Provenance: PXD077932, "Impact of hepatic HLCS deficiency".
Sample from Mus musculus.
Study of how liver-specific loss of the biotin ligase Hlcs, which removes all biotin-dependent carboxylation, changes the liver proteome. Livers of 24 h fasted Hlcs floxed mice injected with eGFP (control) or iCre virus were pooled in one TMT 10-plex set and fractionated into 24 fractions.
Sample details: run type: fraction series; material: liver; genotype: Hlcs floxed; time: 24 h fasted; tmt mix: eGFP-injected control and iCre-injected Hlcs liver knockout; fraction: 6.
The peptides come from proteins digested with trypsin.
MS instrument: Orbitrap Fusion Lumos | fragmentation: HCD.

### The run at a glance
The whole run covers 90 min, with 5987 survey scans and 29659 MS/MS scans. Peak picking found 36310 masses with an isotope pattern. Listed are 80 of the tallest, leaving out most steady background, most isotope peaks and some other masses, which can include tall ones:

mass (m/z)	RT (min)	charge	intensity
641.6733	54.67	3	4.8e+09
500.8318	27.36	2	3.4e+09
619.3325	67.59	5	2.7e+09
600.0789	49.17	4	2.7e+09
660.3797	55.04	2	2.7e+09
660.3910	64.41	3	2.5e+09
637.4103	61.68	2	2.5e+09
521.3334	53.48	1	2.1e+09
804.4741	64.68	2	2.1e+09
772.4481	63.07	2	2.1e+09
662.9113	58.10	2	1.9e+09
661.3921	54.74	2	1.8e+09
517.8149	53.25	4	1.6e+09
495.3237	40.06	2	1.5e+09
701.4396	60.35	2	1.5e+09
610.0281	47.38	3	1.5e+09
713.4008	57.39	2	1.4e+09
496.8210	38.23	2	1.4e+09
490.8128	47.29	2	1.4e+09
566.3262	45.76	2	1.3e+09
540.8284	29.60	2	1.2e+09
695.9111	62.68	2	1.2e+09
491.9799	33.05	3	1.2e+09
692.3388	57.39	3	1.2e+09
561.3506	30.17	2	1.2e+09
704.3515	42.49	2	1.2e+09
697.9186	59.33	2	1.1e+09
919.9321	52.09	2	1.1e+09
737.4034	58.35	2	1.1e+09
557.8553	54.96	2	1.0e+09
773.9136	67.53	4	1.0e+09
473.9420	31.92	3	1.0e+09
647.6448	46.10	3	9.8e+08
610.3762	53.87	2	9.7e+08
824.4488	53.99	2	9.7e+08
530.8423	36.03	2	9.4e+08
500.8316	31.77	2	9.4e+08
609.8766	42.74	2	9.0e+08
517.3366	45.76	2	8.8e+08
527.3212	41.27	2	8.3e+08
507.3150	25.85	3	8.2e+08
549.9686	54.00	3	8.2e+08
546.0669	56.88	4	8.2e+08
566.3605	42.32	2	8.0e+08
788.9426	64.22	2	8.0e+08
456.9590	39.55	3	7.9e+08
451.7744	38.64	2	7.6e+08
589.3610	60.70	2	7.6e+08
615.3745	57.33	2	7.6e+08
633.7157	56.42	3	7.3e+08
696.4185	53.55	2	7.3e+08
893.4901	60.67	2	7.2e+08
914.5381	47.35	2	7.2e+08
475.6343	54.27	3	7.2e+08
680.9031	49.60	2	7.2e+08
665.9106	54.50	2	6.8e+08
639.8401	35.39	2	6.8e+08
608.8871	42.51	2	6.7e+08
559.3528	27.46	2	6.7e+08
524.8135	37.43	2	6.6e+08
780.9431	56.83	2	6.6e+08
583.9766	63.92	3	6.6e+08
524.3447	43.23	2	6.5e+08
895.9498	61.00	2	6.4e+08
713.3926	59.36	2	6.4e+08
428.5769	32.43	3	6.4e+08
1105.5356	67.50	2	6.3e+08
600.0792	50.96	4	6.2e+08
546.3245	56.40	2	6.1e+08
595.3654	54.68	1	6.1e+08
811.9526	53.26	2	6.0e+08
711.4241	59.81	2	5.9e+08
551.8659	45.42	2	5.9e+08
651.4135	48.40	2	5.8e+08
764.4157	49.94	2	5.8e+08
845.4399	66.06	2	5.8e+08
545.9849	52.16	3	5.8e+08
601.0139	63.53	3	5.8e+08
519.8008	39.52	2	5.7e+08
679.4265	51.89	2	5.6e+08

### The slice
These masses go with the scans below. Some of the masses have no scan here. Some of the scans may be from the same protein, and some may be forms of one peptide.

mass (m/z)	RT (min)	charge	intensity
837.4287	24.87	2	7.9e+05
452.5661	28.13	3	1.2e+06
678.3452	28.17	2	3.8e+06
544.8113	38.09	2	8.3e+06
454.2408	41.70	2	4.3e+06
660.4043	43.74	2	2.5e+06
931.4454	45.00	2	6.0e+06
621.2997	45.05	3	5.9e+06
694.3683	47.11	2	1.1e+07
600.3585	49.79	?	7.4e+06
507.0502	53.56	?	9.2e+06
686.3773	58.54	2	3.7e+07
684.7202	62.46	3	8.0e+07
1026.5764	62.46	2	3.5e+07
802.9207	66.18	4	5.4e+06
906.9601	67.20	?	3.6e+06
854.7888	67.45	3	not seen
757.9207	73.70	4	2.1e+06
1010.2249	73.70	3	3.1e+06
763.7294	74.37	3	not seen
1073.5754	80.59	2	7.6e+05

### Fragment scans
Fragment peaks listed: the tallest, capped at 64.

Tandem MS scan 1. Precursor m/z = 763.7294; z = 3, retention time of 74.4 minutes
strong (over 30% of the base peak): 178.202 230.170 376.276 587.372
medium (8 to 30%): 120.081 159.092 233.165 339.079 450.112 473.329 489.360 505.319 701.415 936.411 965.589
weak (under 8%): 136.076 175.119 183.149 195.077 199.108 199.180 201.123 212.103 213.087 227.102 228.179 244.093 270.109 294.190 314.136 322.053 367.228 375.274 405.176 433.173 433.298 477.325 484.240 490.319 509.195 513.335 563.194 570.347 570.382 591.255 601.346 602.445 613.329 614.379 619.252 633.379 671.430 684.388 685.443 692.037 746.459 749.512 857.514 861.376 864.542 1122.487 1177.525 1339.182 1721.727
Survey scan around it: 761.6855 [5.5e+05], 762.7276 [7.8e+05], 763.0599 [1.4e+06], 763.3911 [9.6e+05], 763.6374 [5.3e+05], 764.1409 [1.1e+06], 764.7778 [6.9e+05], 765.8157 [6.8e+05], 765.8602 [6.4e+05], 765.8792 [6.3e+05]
Peptide call: unknown

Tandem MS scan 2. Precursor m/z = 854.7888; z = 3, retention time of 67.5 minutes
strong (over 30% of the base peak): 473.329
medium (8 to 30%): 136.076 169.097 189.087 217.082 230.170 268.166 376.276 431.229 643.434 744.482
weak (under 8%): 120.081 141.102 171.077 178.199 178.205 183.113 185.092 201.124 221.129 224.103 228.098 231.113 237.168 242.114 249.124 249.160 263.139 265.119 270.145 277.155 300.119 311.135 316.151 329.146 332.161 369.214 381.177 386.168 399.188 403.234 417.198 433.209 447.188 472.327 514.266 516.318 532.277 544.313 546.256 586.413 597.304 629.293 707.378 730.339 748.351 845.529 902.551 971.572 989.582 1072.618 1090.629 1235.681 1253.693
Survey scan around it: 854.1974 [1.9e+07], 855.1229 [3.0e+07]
Peptide call: SEVTFTTPAVYIYTSGTTGLPK(tmt)
ID confidence: confident
Source protein: Long-chain fatty acid transport protein 2 (Slc27a2, O35488)
Annotation: 120.081 [imm. F], 136.076 [imm. Y], 141.102 [PA-CO internal], 169.097 [PA internal], 183.113 [VT-H2O internal], 189.087 [a2], 201.124 [VT internal], 217.082 [b2], 221.129 [TF-CO internal], 230.170 [cleaved tag], 231.113 [TF-H2O internal], 237.168 [y2^2], 249.124 [TF internal], 249.160 [YI-CO internal], 263.139 [VY internal], 265.119 [YT internal], 268.166 [PAV internal], 270.145 [TPA internal], 277.155 [YI internal], 316.151 [b3], 369.214 [TPAV internal], 376.276 [y1], 399.188 [b4-H2O], 417.198 [b4], 431.229 [PAVY internal], 473.329 [y2], 544.313 [PAVYI internal], 546.256 [b5-H2O], 586.413 [y3], 643.434 [y4], 707.378 [PAVYIY internal], 744.482 [y5], 748.351 [b7-H2O], 845.529 [y6], 902.551 [y7], 971.572 [y8-H2O], 989.582 [y8], 1072.618 [y9-H2O], 1090.629 [y9], 1235.681 [y10-H2O], 1253.693 [y10]

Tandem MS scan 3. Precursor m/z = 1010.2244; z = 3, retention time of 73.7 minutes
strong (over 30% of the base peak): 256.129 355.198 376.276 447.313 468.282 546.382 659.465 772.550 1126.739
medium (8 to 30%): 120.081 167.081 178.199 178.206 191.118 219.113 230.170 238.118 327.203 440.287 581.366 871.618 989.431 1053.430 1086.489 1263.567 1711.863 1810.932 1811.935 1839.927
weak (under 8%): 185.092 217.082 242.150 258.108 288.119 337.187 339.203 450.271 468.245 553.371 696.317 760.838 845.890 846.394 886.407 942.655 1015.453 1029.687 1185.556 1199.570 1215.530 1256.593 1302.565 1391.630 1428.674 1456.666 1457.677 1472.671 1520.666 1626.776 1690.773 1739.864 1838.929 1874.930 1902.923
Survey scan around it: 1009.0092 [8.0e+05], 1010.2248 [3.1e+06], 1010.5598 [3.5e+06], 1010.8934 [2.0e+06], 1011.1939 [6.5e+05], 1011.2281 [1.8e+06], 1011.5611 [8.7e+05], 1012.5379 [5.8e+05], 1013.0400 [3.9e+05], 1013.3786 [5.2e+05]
Peptide call: AFSEADM(ox)ERPLQELGLVPSAVLIVAK(tmt)
ID confidence: confident
Source protein: UBX domain-containing protein 1 (Ubxn1, Q922Y1)
Annotation: 120.081 [imm. F], 167.081 [PS-H2O internal], 185.092 [PS internal], 191.118 [a2], 217.082 [SE internal], 219.113 [b2], 230.170 [cleaved tag], 238.118 [PSA-H2O internal], 242.150 [LQ internal], 256.129 [PSA internal], 258.108 [QE internal], 288.119 [SEA internal], 339.203 [PLQ internal], 355.198 [VPSA internal], 376.276 [y1], 447.313 [y2], 468.245 [PLQE internal], 468.282 [PSAVL internal], 546.382 [y3], 581.366 [PSAVLI internal], 659.465 [y4], 696.317 [b12^2], 760.838 [b13^2], 772.550 [y5], 845.890 [b15^2], 846.394 [b15^2 M+1], 871.618 [y6], 942.655 [y7], 989.431 [b9-CH4SO], 1029.687 [y8], 1053.430 [b9], 1086.489 [b10-CH4SO], 1126.739 [y9], 1199.570 [b11-CH4SO], 1263.567 [b11], 1391.630 [b12], 1456.666 [b13-CH4SO], 1457.677 [b13-CH4SO M+1], 1520.666 [b13], 1626.776 [b15-CH4SO], 1690.773 [b15], 1739.864 [b16-CH4SO], 1838.929 [b17-CH4SO], 1839.927 [b17-CH4SO M+1], 1874.930 [a17], 1902.923 [b17]

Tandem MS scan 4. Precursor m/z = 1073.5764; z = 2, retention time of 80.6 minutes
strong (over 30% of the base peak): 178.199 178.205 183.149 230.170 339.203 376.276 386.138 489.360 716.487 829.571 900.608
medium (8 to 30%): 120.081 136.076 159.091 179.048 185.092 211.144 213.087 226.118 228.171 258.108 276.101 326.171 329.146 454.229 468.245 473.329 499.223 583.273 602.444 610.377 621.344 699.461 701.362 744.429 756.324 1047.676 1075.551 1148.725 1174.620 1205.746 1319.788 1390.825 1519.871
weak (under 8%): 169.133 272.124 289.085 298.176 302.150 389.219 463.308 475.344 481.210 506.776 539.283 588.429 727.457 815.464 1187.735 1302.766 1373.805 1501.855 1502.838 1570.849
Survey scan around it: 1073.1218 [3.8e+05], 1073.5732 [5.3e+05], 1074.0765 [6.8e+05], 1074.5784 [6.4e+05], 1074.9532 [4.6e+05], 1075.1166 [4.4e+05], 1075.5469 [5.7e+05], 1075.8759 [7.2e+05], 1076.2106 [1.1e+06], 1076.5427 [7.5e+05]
Peptide call: (ac)-MDPLQEANGTFALNLLK(tmt)
ID confidence: confident
Source protein: Serpin B6 (Serpinb6, Q60854)
Annotation: 120.081 [imm. F], 183.149 [PL-CO internal], 185.092 [DP-CO internal], 211.144 [PL internal], 213.087 [DP internal], 230.170 [cleaved tag], 258.108 [QE internal], 289.085 [b2], 326.171 [DPL internal], 329.146 [QEA internal], 339.203 [PLQ internal], 376.276 [y1], 386.138 [b3], 454.229 [DPLQ internal], 468.245 [PLQE internal], 481.210 [b4-H2O], 489.360 [y2], 499.223 [b4], 539.283 [PLQEA internal], 602.444 [y3], 699.461 [y4-NH3], 716.487 [y4], 756.324 [b6], 815.464 [y13-H2O^2], 829.571 [y5], 900.608 [y6], 1047.676 [y7], 1148.725 [y8], 1187.735 [y9-H2O], 1205.746 [y9], 1302.766 [y10-NH3], 1319.788 [y10], 1373.805 [y11-NH3], 1390.825 [y11], 1501.855 [y12-H2O], 1502.838 [y12-NH3], 1519.871 [y12]

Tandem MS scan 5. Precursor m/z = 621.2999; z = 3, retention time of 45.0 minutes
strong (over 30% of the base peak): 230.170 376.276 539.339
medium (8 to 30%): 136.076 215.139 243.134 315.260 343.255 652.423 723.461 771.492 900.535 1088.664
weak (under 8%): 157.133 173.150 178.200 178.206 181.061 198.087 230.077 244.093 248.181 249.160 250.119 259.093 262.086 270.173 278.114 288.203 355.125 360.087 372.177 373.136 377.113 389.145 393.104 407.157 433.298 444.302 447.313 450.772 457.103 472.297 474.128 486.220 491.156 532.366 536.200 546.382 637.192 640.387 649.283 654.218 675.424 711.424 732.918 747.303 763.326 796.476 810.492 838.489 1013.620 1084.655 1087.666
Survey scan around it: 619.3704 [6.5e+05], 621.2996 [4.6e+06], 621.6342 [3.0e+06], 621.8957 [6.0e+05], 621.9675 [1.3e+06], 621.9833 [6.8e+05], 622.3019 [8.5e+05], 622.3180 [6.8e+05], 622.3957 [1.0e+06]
Peptide call: LEENYNM(ox)NDALYK(tmt)
ID confidence: confident
Source protein: Serpin B6 (Serpinb6, Q60854)
Annotation: 136.076 [imm. Y], 215.139 [a2], 230.077 [ND internal], 230.170 [cleaved tag], 243.134 [b2], 244.093 [EN internal], 250.119 [NY-CO internal], 259.093 [EE internal], 262.086 [NM(ox) internal], 270.173 [y2^2], 278.114 [NY internal], 355.125 [EEN-H2O internal], 372.177 [b3], 373.136 [EEN internal], 376.276 [y1], 377.113 [M(ox)ND internal], 389.145 [ENY-H2O internal], 407.157 [ENY internal], 486.220 [b4], 491.156 [NM(ox)ND internal], 536.200 [EENY internal], 539.339 [y2], 649.283 [b5], 652.423 [y3], 723.461 [y4], 763.326 [b6], 838.489 [y5]

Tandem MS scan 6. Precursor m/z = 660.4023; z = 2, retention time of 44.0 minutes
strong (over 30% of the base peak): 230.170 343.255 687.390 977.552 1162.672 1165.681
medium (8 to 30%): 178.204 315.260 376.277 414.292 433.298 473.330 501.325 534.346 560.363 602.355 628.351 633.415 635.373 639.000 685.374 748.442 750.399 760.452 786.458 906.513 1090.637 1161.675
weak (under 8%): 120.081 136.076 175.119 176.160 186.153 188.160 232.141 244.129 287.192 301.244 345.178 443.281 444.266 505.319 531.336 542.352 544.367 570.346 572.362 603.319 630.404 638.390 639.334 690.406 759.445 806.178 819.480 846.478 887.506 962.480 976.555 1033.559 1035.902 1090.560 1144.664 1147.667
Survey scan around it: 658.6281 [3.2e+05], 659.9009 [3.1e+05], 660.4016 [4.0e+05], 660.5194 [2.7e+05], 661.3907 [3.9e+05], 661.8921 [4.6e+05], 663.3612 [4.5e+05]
Peptide call: (tmt)-LASADVTGK(tmt)
ID confidence: confident
Source protein: WD repeat-containing protein 11 (Wdr11, Q8K1X1)
Annotation: 230.170 [cleaved tag], 315.260 [a1], 343.255 [b1], 376.277 [y1], 414.292 [b2], 433.298 [y2], 473.330 [a3], 501.325 [b3], 534.346 [y3], 544.367 [a4], 572.362 [b4], 633.415 [y4], 687.390 [b5], 748.442 [y5], 786.458 [b6], 819.480 [y6], 887.506 [b7], 906.513 [y7], 977.552 [y8]
Probable second peptide in the scan: (tmt)-LTSVESPK(tmt)/2 at m/z 659.90, with 531.336 [b3], 560.363 [y3], 630.404 [b4], 759.445 [b5], 846.478 [b6], 976.555 [y7]

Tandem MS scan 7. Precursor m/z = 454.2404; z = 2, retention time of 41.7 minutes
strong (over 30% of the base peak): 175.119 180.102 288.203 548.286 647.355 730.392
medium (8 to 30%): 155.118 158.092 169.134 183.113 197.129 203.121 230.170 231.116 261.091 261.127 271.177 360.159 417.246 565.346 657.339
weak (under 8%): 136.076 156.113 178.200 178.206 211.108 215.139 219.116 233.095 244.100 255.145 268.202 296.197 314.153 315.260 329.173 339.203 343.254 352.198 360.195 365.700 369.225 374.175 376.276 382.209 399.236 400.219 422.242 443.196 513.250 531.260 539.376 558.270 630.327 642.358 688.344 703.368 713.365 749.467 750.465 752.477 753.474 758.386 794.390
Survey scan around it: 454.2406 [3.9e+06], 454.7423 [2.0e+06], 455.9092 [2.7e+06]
Peptide call: no peptide assigned

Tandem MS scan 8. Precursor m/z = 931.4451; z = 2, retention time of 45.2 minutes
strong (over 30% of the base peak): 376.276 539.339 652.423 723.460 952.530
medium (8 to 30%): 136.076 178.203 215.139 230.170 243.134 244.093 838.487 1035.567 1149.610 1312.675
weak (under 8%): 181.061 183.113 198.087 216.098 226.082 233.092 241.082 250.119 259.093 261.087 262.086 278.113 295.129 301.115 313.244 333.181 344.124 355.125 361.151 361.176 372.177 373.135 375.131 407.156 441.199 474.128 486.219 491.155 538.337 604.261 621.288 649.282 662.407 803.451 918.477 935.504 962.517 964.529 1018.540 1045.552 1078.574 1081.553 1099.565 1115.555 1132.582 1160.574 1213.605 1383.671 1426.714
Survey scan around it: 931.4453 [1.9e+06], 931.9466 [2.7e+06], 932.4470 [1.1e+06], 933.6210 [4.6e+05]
Same neutral mass as scan 5, in a different charge state and at about the same time. The peaks in common include that scan's b3, b4, b5, y1, y2, y3, y4 and y5.
Peptide call: LEENYNM(ox)NDALYK(tmt)
ID confidence: confident
Source protein: Serpin B6 (Serpinb6, Q60854)
Annotation: 136.076 [imm. Y], 215.139 [a2], 216.098 [EN-CO internal], 226.082 [EN-H2O internal], 230.170 [cleaved tag], 241.082 [EE-H2O internal], 243.134 [b2], 244.093 [EN internal], 250.119 [NY-CO internal], 259.093 [EE internal], 262.086 [NM(ox) internal], 278.113 [NY internal], 301.115 [NDA internal], 355.125 [EEN-H2O internal], 372.177 [b3], 373.135 [EEN internal], 376.276 [y1], 407.156 [ENY internal], 486.219 [b4], 491.155 [NM(ox)ND internal], 539.339 [y2], 621.288 [a5], 649.282 [b5], 652.423 [y3], 723.460 [y4], 838.487 [y5], 935.504 [y6-NH3], 952.530 [y6], 1035.567 [y7-CH4SO], 1081.553 [y7-H2O], 1099.565 [y7], 1149.610 [y8-CH4SO], 1213.605 [y8], 1312.675 [y9-CH4SO], 1426.714 [y10-CH4SO]

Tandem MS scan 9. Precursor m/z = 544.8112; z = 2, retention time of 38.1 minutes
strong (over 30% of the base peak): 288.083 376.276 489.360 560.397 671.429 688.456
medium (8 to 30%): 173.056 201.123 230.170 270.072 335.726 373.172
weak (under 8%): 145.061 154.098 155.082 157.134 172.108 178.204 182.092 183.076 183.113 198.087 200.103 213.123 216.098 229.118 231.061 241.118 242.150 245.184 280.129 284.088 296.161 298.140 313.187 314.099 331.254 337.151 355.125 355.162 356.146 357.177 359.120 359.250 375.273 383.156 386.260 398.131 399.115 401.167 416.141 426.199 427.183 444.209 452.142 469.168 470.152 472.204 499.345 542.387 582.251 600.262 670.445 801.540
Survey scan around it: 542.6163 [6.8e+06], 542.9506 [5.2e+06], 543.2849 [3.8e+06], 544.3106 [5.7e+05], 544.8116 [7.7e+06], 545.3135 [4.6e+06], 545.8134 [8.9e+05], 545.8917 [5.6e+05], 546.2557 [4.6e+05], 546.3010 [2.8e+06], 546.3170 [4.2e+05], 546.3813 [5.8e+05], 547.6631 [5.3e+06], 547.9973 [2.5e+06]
Peptide call: GDDLQAIK(tmt)
ID confidence: confident
Source protein: Heterogeneous nuclear ribonucleoproteins C1/C2 (Hnrnpc, Q9Z204)
Annotation: 145.061 [a2], 172.108 [QA-CO internal], 173.056 [b2], 200.103 [QA internal], 201.123 [DL-CO internal], 229.118 [DL internal], 230.170 [cleaved tag], 231.061 [DD internal], 242.150 [LQ internal], 270.072 [b3-H2O], 288.083 [b3], 313.187 [LQA internal], 357.177 [DLQ internal], 359.250 [y1-NH3], 373.172 [a4], 376.276 [y1], 383.156 [b4-H2O], 401.167 [b4], 472.204 [DDLQ internal], 489.360 [y2], 542.387 [y3-H2O], 560.397 [y3], 582.251 [b6-H2O], 600.262 [b6], 670.445 [y4-H2O], 671.429 [y4-NH3], 688.456 [y4], 801.540 [y5]

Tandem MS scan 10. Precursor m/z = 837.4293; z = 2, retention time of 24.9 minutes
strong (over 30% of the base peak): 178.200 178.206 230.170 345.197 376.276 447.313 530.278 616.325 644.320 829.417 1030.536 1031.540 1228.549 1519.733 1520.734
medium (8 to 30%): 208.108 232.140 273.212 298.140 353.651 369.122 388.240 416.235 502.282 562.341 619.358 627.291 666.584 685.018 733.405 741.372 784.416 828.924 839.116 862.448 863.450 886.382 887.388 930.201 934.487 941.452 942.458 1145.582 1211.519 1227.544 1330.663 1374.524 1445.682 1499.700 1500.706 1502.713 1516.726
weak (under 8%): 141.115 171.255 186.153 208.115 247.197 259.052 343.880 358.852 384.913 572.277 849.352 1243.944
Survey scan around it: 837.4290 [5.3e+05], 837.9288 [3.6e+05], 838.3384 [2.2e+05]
Peptide call: (tmt)-DANNPAENGDAK(tmt)
ID confidence: confident
Source protein: Non-histone chromosomal protein HMG-17 (Hmgn2, P09602)
Annotation: 230.170 [cleaved tag], 298.140 [PAE internal], 345.197 [b1], 376.276 [y1], 388.240 [a2], 416.235 [b2], 447.313 [y2], 502.282 [a3], 530.278 [b3], 562.341 [y3], 616.325 [a4], 619.358 [y4], 627.291 [b4-NH3], 644.320 [b4], 733.405 [y5], 741.372 [b5], 862.448 [y6], 941.452 [b7], 1030.536 [y8], 1227.544 [b10]

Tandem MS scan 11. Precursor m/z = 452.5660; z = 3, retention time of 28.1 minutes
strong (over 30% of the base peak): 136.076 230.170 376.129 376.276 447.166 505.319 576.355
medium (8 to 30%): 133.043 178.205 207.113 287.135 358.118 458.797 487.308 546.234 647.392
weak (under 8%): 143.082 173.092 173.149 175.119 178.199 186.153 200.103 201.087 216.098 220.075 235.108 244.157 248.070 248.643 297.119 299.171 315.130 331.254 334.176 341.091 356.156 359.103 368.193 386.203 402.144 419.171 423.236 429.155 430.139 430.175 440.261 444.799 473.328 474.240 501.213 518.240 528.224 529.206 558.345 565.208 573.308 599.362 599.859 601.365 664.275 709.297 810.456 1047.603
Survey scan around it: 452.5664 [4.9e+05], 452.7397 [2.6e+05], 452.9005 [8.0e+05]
Peptide call: C(cam)SQAVYAAEK(tmt)
ID confidence: confident
Source protein: Cysteine and glycine-rich protein 1 (Csrp1, P97315)
Annotation: 133.043 [a1], 136.076 [imm. Y], 143.082 [AA internal], 173.092 [AE-CO internal], 200.103 [QA internal], 201.087 [AE internal], 207.113 [YA-CO internal], 216.098 [SQ internal], 220.075 [a2], 230.170 [cleaved tag], 235.108 [YA internal], 244.157 [y2-H2O^2], 248.070 [b2], 287.135 [SQA internal], 299.171 [QAV internal], 334.176 [AVY internal], 358.118 [b3-H2O], 359.103 [b3-NH3], 376.129 [b3], 376.276 [y1], 386.203 [SQAV internal], 419.171 [a4], 429.155 [b4-H2O], 430.139 [b4-NH3], 447.166 [b4], 487.308 [y2-H2O], 505.319 [y2], 518.240 [a5], 528.224 [b5-H2O], 529.206 [b5-NH3], 546.234 [b5], 558.345 [y3-H2O], 576.355 [y3], 647.392 [y4], 709.297 [b6], 810.456 [y5]

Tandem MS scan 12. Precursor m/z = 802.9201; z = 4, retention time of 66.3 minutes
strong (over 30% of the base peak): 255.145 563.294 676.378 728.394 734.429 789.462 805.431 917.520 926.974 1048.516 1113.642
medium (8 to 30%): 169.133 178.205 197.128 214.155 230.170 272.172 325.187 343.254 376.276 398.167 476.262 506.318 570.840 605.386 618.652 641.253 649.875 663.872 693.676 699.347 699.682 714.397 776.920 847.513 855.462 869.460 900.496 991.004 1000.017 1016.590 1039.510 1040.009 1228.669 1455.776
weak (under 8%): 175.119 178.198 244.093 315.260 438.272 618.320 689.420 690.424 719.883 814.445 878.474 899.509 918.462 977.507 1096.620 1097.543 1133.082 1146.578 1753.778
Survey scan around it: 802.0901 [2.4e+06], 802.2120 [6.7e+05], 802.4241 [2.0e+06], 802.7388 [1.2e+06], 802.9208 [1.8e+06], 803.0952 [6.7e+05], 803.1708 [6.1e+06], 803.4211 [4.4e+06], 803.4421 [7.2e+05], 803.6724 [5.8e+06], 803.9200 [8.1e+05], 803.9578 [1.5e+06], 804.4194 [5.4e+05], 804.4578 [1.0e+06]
Peptide call: (tmt)-LYVELHRGEEPGQDQDPVQLLSGFPR
ID confidence: confident
Source protein: UBX domain-containing protein 1 (Ubxn1, Q922Y1)
Annotation: 169.133 [PV-CO internal], 175.119 [y1], 197.128 [PV internal], 230.170 [cleaved tag], 244.093 [QD internal], 255.145 [y2-NH3], 272.172 [y2], 315.260 [a1], 325.187 [PVQ internal], 343.254 [b1], 398.167 [PGQD internal], 438.272 [PVQL internal], 476.262 [y4], 506.318 [b2], 563.294 [y5], 570.840 [b7^2], 605.386 [b3], 618.320 [b14^3], 618.652 [b14^3 M+1], 641.253 [PGQDQD internal], 663.872 [b9^2], 676.378 [y6], 699.347 [b16^3], 699.682 [b16^3 M+1], 719.883 [b10-NH3^2], 728.394 [b10^2], 734.429 [b4], 776.920 [b11^2], 789.462 [y7], 805.431 [b12^2], 847.513 [b5], 869.460 [b13^2], 899.509 [y8-H2O], 900.496 [y8-NH3], 917.520 [y8], 918.462 [b14-NH3^2], 926.974 [b14^2], 991.004 [b15^2], 1016.590 [y9], 1039.510 [b16-H2O^2], 1040.009 [b16-NH3^2], 1048.516 [b16^2], 1096.620 [y10-NH3], 1113.642 [y10], 1146.578 [b18^2], 1228.669 [y11], 1455.776 [b10]

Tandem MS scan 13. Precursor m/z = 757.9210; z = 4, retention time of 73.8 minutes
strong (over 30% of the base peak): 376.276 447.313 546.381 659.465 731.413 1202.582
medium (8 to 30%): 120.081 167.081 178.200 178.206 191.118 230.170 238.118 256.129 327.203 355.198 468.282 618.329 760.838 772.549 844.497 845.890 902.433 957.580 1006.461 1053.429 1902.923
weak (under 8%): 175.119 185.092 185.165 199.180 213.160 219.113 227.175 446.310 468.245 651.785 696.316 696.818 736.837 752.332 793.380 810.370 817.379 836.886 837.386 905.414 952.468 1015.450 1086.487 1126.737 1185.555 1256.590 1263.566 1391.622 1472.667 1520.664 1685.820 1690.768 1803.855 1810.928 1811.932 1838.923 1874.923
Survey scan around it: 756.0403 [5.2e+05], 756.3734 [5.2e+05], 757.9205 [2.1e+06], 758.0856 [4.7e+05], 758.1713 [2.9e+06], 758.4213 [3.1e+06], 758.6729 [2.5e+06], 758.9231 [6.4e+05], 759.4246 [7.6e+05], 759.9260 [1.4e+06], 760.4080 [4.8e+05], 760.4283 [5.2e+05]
Same neutral mass as scan 3, at another charge and at about the same time. The peaks in common include scan 3's b15^2, b17, y1, y2, y3, y4, y5 and y9.
Peptide call: AFSEADM(ox)ERPLQELGLVPSAVLIVAK(tmt)
ID confidence: confident
Source protein: UBX domain-containing protein 1 (Ubxn1, Q922Y1)
Annotation: 120.081 [imm. F], 167.081 [PS-H2O internal], 185.092 [PS internal], 185.165 [LV-CO internal], 191.118 [a2], 199.180 [LI-CO internal], 213.160 [LV internal], 219.113 [b2], 227.175 [LI internal], 230.170 [cleaved tag], 238.118 [PSA-H2O internal], 256.129 [PSA internal], 355.198 [VPSA internal], 376.276 [y1], 447.313 [y2], 468.245 [PLQE internal], 468.282 [PSAVL internal], 546.381 [y3], 659.465 [y4], 696.316 [b12^2], 696.818 [b12^2 M+1], 760.838 [b13^2], 772.549 [y5], 817.379 [b14^2], 836.886 [b15-H2O^2], 837.386 [b15-H2O^2 M+1], 845.890 [b15^2], 902.433 [b16^2], 1053.429 [b9], 1086.487 [b10-CH4SO], 1126.737 [y9], 1263.566 [b11], 1391.622 [b12], 1520.664 [b13], 1690.768 [b15], 1803.855 [b16], 1838.923 [b17-CH4SO], 1874.923 [a17], 1902.923 [b17]

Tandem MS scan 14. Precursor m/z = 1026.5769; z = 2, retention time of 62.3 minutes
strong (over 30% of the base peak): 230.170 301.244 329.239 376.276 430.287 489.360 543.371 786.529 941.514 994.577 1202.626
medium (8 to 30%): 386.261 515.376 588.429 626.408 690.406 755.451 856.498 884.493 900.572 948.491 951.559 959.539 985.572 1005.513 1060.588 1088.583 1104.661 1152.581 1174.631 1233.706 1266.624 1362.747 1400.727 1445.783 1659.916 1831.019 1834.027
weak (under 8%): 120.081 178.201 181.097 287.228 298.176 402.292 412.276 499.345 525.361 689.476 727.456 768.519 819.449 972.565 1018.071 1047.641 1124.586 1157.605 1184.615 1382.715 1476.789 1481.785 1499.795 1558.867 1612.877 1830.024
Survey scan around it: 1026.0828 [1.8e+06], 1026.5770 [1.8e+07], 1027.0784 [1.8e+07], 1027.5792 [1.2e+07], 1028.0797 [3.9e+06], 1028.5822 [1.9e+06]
Peptide call: (tmt)-VTLM(ox)EEGFNPTVIK(tmt)
ID confidence: confident
Source protein: Long-chain fatty acid transport protein 2 (Slc27a2, O35488)
Annotation: 120.081 [imm. F], 230.170 [cleaved tag], 298.176 [PTV internal], 301.244 [a1], 329.239 [b1], 376.276 [y1], 402.292 [a2], 412.276 [b2-H2O], 430.287 [b2], 489.360 [y2], 515.376 [a3], 525.361 [b3-H2O], 543.371 [b3], 588.429 [y3], 626.408 [b4-CH4SO], 689.476 [y4], 690.406 [b4], 755.451 [b5-CH4SO], 768.519 [y5-H2O], 786.529 [y5], 819.449 [b5], 884.493 [b6-CH4SO], 900.572 [y6], 941.514 [b7-CH4SO], 948.491 [b6], 994.577 [prec-CH4SO^2], 1005.513 [b7], 1018.071 [prec-NH3^2], 1047.641 [y7], 1088.583 [b8-CH4SO], 1104.661 [y8], 1124.586 [a8], 1152.581 [b8], 1202.626 [b9-CH4SO], 1233.706 [y9], 1266.624 [b9], 1362.747 [y10], 1400.727 [b11-CH4SO], 1445.783 [y11-CH4SO], 1499.795 [b12-CH4SO], 1558.867 [y12-CH4SO], 1612.877 [b13-CH4SO], 1659.916 [y13-CH4SO]

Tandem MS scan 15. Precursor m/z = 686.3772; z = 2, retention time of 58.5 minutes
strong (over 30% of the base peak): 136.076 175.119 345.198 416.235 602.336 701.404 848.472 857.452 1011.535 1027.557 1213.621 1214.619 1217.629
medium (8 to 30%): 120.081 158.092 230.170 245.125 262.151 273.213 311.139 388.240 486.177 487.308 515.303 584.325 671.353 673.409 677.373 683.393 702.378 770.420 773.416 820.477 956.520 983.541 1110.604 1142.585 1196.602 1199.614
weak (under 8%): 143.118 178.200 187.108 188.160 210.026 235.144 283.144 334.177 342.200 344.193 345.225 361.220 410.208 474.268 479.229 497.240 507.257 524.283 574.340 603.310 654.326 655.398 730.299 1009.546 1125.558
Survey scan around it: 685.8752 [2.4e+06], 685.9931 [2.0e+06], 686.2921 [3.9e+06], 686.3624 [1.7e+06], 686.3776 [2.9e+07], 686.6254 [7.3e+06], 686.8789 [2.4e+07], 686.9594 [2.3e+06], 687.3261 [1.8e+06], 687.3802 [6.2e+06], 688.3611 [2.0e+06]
Peptide call: (tmt)-DAVSVFYVSR
ID confidence: confident
Source protein: Long-chain fatty acid transport protein 2 (Slc27a2, O35488)
Annotation: 120.081 [imm. F], 136.076 [imm. Y], 158.092 [y1-NH3], 175.119 [y1], 187.108 [VS internal], 230.170 [cleaved tag], 245.125 [y2-NH3], 262.151 [y2], 283.144 [FY-CO internal], 311.139 [FY internal], 334.177 [SVF internal], 344.193 [y3-NH3], 345.198 [b1], 361.220 [y3], 388.240 [a2], 410.208 [VFY internal], 416.235 [b2], 487.308 [a3], 497.240 [SVFY internal], 507.257 [y4-NH3], 515.303 [b3], 524.283 [y4], 574.340 [a4], 584.325 [b4-H2O], 602.336 [b4], 654.326 [y5-NH3], 671.353 [y5], 673.409 [a5], 677.373 [prec-H2O^2], 683.393 [b5-H2O], 701.404 [b5], 770.420 [y6], 820.477 [a6], 848.472 [b6], 857.452 [y7], 956.520 [y8], 983.541 [a7], 1009.546 [y9-H2O], 1011.535 [b7], 1027.557 [y9], 1110.604 [b8]

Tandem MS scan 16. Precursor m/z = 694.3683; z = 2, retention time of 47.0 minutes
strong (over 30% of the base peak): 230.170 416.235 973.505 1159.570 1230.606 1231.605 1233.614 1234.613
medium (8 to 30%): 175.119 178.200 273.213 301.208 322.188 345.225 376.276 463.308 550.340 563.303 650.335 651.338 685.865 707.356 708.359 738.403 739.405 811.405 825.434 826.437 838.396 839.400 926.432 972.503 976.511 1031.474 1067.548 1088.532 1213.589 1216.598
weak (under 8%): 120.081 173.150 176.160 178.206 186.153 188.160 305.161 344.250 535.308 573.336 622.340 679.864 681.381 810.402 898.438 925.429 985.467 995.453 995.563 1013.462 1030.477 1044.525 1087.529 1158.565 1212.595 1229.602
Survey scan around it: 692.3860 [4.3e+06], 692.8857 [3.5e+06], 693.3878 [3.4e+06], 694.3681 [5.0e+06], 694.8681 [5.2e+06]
Peptide call: (tmt)-ADFSGMSSK(tmt)
ID confidence: confident
Source protein: Serpin B6 (Serpinb6, Q60854)
Annotation: 120.081 [imm. F], 230.170 [cleaved tag], 273.213 [a1], 301.208 [b1], 376.276 [y1], 416.235 [b2], 463.308 [y2], 535.308 [a3], 550.340 [y3], 563.303 [b3], 622.340 [a4], 650.335 [b4], 681.381 [y4], 707.356 [b5], 738.403 [y5], 810.402 [a6], 825.434 [y6], 838.396 [b6], 925.429 [b7], 972.503 [y7], 1087.529 [y8]

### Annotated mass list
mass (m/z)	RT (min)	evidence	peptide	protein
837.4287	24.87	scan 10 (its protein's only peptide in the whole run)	(tmt)-DANNPAENGDAK(tmt)	Hmgn2 (rests on one peptide)
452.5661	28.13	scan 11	C(cam)SQAVYAAEK(tmt)	Csrp1
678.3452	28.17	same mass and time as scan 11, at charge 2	C(cam)SQAVYAAEK(tmt)	Csrp1
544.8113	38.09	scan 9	GDDLQAIK(tmt)	Hnrnpc
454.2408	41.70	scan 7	not assigned	-
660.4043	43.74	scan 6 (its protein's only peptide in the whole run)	(tmt)-LASADVTGK(tmt)	Wdr11 (rests on one peptide)
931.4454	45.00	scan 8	LEENYNM(ox)NDALYK(tmt)	Serpinb6
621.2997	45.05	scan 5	LEENYNM(ox)NDALYK(tmt)	Serpinb6
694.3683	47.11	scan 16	(tmt)-ADFSGMSSK(tmt)	Serpinb6
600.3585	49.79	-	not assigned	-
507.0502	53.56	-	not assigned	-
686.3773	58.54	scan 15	(tmt)-DAVSVFYVSR	Slc27a2
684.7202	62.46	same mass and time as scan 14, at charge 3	(tmt)-VTLM(ox)EEGFNPTVIK(tmt)	Slc27a2
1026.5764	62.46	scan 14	(tmt)-VTLM(ox)EEGFNPTVIK(tmt)	Slc27a2
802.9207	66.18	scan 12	(tmt)-LYVELHRGEEPGQDQDPVQLLSGFPR	Ubxn1
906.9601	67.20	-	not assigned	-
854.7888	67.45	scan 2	SEVTFTTPAVYIYTSGTTGLPK(tmt)	Slc27a2
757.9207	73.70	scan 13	AFSEADM(ox)ERPLQELGLVPSAVLIVAK(tmt)	Ubxn1
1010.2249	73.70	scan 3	AFSEADM(ox)ERPLQELGLVPSAVLIVAK(tmt)	Ubxn1
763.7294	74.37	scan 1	not assigned	-
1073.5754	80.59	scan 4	(ac)-MDPLQEANGTFALNLLK(tmt)	Serpinb6

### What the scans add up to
- Scans 2, 14 and 15: 3 peptides of Long-chain fatty acid transport protein 2 (Slc27a2, O35488). These scans cover residues 175-184, 212-233 and 576-589 of its 620 residues.
- Scans 3, 12 and 13: 2 peptides of UBX domain-containing protein 1 (Ubxn1, Q922Y1). These scans cover residues 241-266 and 268-293 of its 297 residues.
- Scans 4, 5, 8 and 16: 3 peptides of Serpin B6 (Serpinb6, Q60854). These scans cover residues 1-17, 278-290 and 301-309 of its 378 residues.